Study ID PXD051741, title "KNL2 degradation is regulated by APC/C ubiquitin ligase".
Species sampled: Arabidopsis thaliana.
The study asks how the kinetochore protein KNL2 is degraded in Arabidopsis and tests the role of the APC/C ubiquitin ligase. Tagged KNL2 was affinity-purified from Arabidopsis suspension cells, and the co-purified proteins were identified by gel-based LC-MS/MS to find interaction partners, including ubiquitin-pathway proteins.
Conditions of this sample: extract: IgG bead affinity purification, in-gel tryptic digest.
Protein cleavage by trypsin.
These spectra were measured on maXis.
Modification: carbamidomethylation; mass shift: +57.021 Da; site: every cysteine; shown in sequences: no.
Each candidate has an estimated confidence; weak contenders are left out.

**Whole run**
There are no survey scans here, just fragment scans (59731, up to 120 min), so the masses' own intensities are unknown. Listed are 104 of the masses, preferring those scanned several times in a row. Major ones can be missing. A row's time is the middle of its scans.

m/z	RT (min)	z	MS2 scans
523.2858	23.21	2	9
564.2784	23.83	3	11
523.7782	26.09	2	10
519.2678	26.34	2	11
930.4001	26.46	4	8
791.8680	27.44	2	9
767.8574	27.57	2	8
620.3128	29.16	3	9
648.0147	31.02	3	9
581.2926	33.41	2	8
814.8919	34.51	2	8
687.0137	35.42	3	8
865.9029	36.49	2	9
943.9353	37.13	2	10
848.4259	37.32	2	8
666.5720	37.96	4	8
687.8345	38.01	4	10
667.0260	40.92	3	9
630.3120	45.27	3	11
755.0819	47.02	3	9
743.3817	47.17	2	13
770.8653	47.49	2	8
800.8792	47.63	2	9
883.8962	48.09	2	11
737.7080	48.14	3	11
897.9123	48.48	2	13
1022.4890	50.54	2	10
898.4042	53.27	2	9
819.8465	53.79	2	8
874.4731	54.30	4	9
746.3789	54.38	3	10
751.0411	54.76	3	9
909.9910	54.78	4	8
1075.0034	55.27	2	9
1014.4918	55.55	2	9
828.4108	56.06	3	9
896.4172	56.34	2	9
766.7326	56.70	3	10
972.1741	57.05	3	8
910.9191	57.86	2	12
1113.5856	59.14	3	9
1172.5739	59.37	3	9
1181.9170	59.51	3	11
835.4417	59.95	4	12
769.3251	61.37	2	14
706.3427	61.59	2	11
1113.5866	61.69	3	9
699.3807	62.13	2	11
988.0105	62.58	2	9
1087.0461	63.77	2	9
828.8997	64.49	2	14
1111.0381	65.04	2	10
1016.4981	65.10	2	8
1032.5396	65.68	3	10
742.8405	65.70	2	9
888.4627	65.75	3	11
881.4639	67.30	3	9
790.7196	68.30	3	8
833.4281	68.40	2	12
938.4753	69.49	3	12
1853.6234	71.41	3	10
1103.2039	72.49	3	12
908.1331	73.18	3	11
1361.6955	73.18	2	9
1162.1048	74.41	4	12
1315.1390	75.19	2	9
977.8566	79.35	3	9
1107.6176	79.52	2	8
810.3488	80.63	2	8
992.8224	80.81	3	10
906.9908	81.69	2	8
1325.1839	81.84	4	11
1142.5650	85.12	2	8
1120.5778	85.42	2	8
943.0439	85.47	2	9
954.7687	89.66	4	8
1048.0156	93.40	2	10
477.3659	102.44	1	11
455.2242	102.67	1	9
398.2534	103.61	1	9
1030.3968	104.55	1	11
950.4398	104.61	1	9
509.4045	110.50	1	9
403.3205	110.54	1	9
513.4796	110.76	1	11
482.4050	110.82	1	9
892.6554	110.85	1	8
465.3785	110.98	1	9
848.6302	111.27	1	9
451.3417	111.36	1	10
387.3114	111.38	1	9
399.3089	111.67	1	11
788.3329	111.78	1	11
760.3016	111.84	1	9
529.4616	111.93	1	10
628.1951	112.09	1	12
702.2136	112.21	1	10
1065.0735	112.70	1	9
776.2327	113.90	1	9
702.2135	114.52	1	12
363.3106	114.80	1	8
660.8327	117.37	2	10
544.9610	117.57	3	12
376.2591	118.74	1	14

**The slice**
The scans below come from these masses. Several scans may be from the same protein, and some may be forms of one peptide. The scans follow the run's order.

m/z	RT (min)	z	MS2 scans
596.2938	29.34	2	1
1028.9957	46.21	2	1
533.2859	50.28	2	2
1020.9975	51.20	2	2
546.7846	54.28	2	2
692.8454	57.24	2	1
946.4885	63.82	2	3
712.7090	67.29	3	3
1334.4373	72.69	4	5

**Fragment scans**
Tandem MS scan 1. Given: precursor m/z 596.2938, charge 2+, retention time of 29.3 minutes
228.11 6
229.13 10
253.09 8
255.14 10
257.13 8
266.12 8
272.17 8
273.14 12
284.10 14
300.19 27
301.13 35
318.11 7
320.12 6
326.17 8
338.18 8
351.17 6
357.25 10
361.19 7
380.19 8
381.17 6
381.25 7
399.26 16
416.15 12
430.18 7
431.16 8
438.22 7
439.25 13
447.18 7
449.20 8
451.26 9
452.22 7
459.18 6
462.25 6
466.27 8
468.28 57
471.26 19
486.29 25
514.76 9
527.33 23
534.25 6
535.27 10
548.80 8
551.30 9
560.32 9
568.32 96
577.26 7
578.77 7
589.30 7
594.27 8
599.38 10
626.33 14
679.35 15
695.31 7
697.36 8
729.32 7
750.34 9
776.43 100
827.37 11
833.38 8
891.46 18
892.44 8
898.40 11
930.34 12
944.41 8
Top hit: YHDPVELYR, probability 0.99
Protein: DExH-box ATP-dependent RNA helicase DExH18, mitochondrial (At5g39840, F4KFV7)
Assignments: 338.18: y2 +YR | 451.26: y3 +L | 776.43: y6 +PVE | 891.46: y7 +D | 514.76: y8^2 +H | 301.13: b2 +YH | 416.15: b3 +D | 594.27: b5-18 | 273.14: a2 | 439.25: internal PVEL

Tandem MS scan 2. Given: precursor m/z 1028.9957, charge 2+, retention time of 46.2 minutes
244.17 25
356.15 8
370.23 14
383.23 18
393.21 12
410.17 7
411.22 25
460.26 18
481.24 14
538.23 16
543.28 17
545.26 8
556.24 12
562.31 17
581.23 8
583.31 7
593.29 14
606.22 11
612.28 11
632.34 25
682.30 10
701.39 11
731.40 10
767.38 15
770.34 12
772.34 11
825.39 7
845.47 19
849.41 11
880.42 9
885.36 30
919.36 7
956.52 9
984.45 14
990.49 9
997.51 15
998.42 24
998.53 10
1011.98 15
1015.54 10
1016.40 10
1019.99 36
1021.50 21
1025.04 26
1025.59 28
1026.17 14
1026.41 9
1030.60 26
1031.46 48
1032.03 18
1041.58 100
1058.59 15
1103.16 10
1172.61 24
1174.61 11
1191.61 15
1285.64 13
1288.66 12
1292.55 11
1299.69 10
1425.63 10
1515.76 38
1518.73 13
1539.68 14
Top hit: FASSYSQNMPVNVAM[Oxidation]GIPK, probability 0.90
Protein: DExH-box ATP-dependent RNA helicase DExH18, mitochondrial (At5g39840, F4KFV7)
Assignments: 244.17: y2 +PK | 632.34: y6 | 731.40: y7 +V | 845.47: y8 +N | 1041.58: y10 +PV | 1172.61: y11 +M | 556.24: b5 | 885.36: b8 +SQN | 1016.40: b9 +M | 1425.63: b13 | 538.23: b5-18 | 998.42: b9-18 | 1019.99: precursor-18^2

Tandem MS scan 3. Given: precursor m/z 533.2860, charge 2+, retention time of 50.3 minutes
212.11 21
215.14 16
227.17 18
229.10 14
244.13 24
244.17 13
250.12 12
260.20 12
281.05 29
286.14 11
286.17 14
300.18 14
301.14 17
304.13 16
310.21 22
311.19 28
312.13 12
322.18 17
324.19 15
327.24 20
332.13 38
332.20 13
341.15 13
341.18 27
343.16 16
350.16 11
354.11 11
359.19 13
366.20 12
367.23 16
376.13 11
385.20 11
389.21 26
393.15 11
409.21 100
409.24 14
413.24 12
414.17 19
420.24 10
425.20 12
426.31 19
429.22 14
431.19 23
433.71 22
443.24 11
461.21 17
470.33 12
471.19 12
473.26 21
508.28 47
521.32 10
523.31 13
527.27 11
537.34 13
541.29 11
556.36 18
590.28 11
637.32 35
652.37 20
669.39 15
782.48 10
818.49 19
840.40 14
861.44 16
Top hit: LLAMEVFDK, probability 0.95
Protein: DExH-box ATP-dependent RNA helicase DExH18, mitochondrial (At5g39840, F4KFV7)
Assignments: 409.21: y3 +FDK | 508.28: y4 +V | 637.32: y5 +E | 227.17: b2 +LL | 244.13: y2-18

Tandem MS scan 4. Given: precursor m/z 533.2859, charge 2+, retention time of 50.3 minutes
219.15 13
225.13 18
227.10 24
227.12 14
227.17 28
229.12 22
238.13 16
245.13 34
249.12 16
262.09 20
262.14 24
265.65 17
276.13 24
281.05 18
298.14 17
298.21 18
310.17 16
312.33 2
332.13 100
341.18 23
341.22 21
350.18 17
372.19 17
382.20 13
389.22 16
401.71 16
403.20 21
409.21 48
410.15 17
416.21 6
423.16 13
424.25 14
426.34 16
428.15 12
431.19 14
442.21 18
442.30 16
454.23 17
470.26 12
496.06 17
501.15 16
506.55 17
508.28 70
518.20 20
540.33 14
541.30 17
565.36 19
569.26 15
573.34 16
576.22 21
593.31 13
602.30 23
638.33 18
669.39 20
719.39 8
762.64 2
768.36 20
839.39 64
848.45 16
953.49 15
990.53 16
The same precursor as scan 3 and at about the same time. The peaks in common include scan 3's b2, y3 and y4.
Top hit: LLAMEVFDK, probability 0.99
Protein: DExH-box ATP-dependent RNA helicase DExH18, mitochondrial (At5g39840, F4KFV7)
Assignments: 262.14: y2 +DK | 409.21: y3 +F | 508.28: y4 +V | 768.36: y6 +ME | 839.39: y7 +A | 227.17: b2 +LL | 298.21: b3 +A | 431.19: internal AMEV

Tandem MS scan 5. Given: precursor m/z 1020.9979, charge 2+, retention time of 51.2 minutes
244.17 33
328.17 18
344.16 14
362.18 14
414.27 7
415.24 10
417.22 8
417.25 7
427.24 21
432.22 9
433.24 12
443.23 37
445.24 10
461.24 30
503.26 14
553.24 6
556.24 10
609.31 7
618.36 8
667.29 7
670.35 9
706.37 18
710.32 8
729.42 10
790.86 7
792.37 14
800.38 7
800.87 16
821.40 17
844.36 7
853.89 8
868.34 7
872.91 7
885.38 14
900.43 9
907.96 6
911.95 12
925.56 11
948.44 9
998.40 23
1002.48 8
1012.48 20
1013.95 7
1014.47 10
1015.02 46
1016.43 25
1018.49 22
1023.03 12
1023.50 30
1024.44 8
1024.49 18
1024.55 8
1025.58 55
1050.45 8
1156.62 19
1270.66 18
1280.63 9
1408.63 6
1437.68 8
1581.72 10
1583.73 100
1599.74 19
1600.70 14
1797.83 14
Compared with scan 2, the neutral mass is about 16.00 Da lighter. Recurring here: scan 2's b5, b8 and y2. Moved by the same mass: scan 2's y10 to 1025.58, y11 to 1156.62.
Top hit: FASSYSQNMPVNVAMGIPK, probability 0.90
Protein: DExH-box ATP-dependent RNA helicase DExH18, mitochondrial (At5g39840, F4KFV7)
Assignments: 244.17: y2 +PK | 1025.58: y10 | 1156.62: y11 +M | 1270.66: y12 +N | 911.95: y17^2 | 556.24: b5 | 885.38: b8 +SQN | 1797.83: b17 | 998.40: b9-18 | 1408.63: b13-17 | 1012.48: precursor-17^2 | 328.17: internal MPV

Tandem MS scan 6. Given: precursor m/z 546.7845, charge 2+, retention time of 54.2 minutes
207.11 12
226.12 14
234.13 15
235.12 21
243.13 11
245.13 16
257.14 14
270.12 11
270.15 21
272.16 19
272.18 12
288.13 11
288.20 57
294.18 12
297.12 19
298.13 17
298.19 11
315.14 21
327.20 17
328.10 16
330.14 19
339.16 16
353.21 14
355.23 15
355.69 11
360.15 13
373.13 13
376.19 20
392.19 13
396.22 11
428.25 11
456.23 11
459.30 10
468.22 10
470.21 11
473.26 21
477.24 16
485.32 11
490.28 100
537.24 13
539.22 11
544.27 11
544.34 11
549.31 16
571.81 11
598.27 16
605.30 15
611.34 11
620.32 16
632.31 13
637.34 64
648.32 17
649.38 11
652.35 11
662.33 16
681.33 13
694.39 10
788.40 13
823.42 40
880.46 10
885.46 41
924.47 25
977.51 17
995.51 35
Top hit: PATWFPFAR, probability 0.99
Protein: DExH-box ATP-dependent RNA helicase DExH18, mitochondrial (At5g39840, F4KFV7)
Assignments: 490.28: y4 | 637.34: y5 +F | 823.42: y6 +W | 924.47: y7 +T | 995.51: y8 +A | 270.15: b3 +PAT | 456.23: b4 +W | 376.19: y3-17 | 620.32: y5-17 | 392.19: internal FPF

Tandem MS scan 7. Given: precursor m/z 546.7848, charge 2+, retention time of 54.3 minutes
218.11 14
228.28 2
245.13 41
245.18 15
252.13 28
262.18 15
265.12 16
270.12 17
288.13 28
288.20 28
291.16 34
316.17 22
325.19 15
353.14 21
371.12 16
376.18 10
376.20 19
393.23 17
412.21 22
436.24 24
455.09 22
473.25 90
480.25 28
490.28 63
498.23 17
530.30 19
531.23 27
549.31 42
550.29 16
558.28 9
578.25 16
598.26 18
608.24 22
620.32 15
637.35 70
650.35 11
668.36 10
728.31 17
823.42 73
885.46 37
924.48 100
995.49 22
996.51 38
The same precursor as scan 6 and at about the same time. The peaks in common include that scan's y4, y5, y6, y7 and y8.
Top hit: PATWFPFAR, probability 0.99
Protein: DExH-box ATP-dependent RNA helicase DExH18, mitochondrial (At5g39840, F4KFV7)
Assignments: 393.23: y3 +FAR | 490.28: y4 +P | 637.35: y5 +F | 823.42: y6 +W | 412.21: y6^2 | 924.48: y7 +T | 995.49: y8 +A | 376.20: y3-17 | 473.25: y4-17 | 620.32: y5-17 | 252.13: b3-18 | 245.13: internal FP | 270.12: internal TW-18 | 288.13: internal TW

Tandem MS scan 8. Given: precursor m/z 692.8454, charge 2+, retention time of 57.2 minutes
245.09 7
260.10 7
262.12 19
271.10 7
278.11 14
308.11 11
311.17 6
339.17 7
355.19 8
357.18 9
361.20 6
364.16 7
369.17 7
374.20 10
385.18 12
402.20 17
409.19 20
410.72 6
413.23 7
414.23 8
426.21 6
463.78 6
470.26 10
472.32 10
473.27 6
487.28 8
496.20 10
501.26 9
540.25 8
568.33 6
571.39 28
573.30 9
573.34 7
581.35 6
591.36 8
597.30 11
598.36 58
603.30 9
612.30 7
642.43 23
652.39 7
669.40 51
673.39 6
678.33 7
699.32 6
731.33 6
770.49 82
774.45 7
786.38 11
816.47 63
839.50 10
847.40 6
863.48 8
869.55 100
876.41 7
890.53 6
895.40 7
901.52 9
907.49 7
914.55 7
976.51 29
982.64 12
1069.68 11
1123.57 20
Top hit: FNFCFAPVNIR, probability 0.99
Protein: DExH-box ATP-dependent RNA helicase DExH18, mitochondrial (At5g39840, F4KFV7)
Assignments: 598.36: y5 | 669.40: y6 +A | 816.47: y7 +F | 976.51: y8 +C | 1123.57: y9 +F | 262.12: b2 +FN | 409.19: b3 +F | 652.39: y6-17 | 245.09: b2-17 | 311.17: internal PVN
Probable co-eluting peptide: LSNSLVQAVALLR, charge 2, m/z 692.42; its peaks: 402.20: b4 | 571.39: y5 | 642.43: y6 | 770.49: y7 | 869.55: y8 | 982.64: y9 | 1069.68: y10

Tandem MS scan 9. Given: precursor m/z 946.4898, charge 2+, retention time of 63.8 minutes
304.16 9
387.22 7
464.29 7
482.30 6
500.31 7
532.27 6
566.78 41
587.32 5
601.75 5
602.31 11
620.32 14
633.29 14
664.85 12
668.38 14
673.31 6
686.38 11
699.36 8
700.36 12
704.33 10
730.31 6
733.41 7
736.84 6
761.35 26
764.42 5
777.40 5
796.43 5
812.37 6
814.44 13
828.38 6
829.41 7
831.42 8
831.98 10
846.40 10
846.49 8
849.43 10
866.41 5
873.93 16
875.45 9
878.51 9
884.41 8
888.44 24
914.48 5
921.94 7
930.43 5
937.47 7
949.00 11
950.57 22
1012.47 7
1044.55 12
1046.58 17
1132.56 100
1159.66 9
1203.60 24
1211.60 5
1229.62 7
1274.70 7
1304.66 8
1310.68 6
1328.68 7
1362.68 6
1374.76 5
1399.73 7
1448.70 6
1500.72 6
Top hit: VEAM[Oxidation]ATNIAELLGESLSK, probability 0.90
Protein: DExH-box ATP-dependent RNA helicase DExH18, mitochondrial (At5g39840, F4KFV7)
Assignments: 620.32: y6 | 733.41: y7 +L | 846.49: y8 +L | 1046.58: y10 +AE | 1159.66: y11 +I | 1374.76: y13 +TN | 846.40: b8 | 602.31: y6-18 | 888.44: y17-17^2 | 828.38: b8-18 | 914.48: precursor-64^2 | 937.47: precursor-18^2

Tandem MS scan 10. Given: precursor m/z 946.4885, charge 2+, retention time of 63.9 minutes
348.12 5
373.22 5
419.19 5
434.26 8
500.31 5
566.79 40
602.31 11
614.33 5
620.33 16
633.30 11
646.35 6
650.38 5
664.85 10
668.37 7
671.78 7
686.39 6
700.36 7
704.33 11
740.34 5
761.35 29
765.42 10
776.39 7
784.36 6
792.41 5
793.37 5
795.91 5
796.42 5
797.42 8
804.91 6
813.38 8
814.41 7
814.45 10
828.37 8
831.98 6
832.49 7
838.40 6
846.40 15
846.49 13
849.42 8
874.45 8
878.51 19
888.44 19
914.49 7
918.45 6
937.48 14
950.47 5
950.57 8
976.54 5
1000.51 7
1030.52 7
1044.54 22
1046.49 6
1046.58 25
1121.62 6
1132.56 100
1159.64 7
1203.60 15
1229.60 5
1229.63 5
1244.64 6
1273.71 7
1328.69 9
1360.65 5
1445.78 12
Same precursor as scan 9 and at about the same time. The peaks in common include that scan's b8, y6, y8, y10 and y11.
Top hit: VEAM[Oxidation]ATNIAELLGESLSK, probability 0.90
Protein: DExH-box ATP-dependent RNA helicase DExH18, mitochondrial (At5g39840, F4KFV7)
Assignments: 434.26: y4 | 620.33: y6 +GE | 846.49: y8 +LL | 1046.58: y10 +AE | 1159.64: y11 +I | 1273.71: y12 +N | 1445.78: y14 +AT | 846.40: b8 | 1046.49: b10 +AE | 602.31: y6-18 | 888.44: y17-17^2 | 914.49: precursor-64^2 | 937.48: precursor-18^2 | 348.12: internal EAM[Oxidation]

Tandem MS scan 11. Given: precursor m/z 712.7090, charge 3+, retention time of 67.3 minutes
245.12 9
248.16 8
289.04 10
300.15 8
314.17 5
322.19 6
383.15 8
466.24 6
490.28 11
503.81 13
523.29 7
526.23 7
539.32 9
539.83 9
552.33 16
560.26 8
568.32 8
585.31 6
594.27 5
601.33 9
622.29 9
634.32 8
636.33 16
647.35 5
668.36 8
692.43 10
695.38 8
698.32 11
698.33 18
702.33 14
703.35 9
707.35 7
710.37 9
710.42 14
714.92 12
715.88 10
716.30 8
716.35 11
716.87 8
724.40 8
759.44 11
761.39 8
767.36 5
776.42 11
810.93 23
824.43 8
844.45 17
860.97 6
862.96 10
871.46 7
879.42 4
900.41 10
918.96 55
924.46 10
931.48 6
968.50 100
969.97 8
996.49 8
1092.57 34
Top hit: SIVDTADLTKPATWFPFAR, probability 0.90
Protein: DExH-box ATP-dependent RNA helicase DExH18, mitochondrial (At5g39840, F4KFV7)
Assignments: 490.28: y4 | 924.46: y7 +TWF | 1092.57: y9 +PA | 810.93: y14^2 | 918.96: y16^2 +DT | 968.50: y17^2 +V | 702.33: b7 | 300.15: internal ADL

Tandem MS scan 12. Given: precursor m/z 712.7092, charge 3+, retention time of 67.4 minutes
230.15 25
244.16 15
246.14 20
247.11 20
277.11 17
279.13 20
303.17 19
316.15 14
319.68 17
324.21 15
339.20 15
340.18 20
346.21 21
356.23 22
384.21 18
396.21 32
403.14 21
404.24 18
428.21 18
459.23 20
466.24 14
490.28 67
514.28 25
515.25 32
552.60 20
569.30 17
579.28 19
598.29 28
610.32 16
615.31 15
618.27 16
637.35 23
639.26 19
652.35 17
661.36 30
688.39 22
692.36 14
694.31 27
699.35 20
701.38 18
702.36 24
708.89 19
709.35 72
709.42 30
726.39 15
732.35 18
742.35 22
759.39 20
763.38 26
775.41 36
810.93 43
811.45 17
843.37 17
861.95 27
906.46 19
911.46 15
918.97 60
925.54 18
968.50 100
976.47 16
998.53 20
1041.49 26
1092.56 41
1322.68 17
The same precursor as scan 11 and at about the same time. Recurring here: that scan's y4, y9, y14^2, y16^2 and y17^2.
Top hit: SIVDTADLTKPATWFPFAR, probability 0.90
Protein: DExH-box ATP-dependent RNA helicase DExH18, mitochondrial (At5g39840, F4KFV7)
Assignments: 490.28: y4 | 637.35: y5 +F | 1092.56: y9 | 661.36: y11^2 +TK | 775.41: y13^2 +DL | 810.93: y14^2 +A | 918.97: y16^2 +DT | 968.50: y17^2 +V | 906.46: y7-18 | 652.35: y11-18^2 | 708.89: y12-18^2 | 403.14: internal DTAD

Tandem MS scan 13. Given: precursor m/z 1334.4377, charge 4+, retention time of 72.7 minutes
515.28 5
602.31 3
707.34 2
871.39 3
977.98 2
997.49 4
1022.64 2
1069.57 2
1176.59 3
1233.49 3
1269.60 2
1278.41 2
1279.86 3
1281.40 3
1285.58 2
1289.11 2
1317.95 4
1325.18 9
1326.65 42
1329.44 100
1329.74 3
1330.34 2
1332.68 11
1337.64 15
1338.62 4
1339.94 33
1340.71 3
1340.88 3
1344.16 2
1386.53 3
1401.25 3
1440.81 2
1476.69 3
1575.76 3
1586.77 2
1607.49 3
Top hit: none found

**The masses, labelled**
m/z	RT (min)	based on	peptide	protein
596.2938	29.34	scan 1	YHDPVELYR	At5g39840
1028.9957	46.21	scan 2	FASSYSQNMPVNVAM[Oxidation]GIPK	At5g39840
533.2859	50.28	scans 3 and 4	LLAMEVFDK	At5g39840
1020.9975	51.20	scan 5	FASSYSQNMPVNVAMGIPK	At5g39840
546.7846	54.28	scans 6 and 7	PATWFPFAR	At5g39840
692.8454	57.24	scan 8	FNFCFAPVNIR	At5g39840
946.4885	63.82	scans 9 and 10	VEAM[Oxidation]ATNIAELLGESLSK	At5g39840
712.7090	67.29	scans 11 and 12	SIVDTADLTKPATWFPFAR	At5g39840
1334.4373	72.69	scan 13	no label	-

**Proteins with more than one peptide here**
- Scans 1, 2, 3, 4, 5, 6, 7, 8, 9, 10, 11 and 12: 7 peptides of DExH-box ATP-dependent RNA helicase DExH18, mitochondrial (At5g39840, F4KFV7). These scans cover residues 141-149, 252-270, 309-317, 640-650, 661-679 and 718-735 of its 776 residues.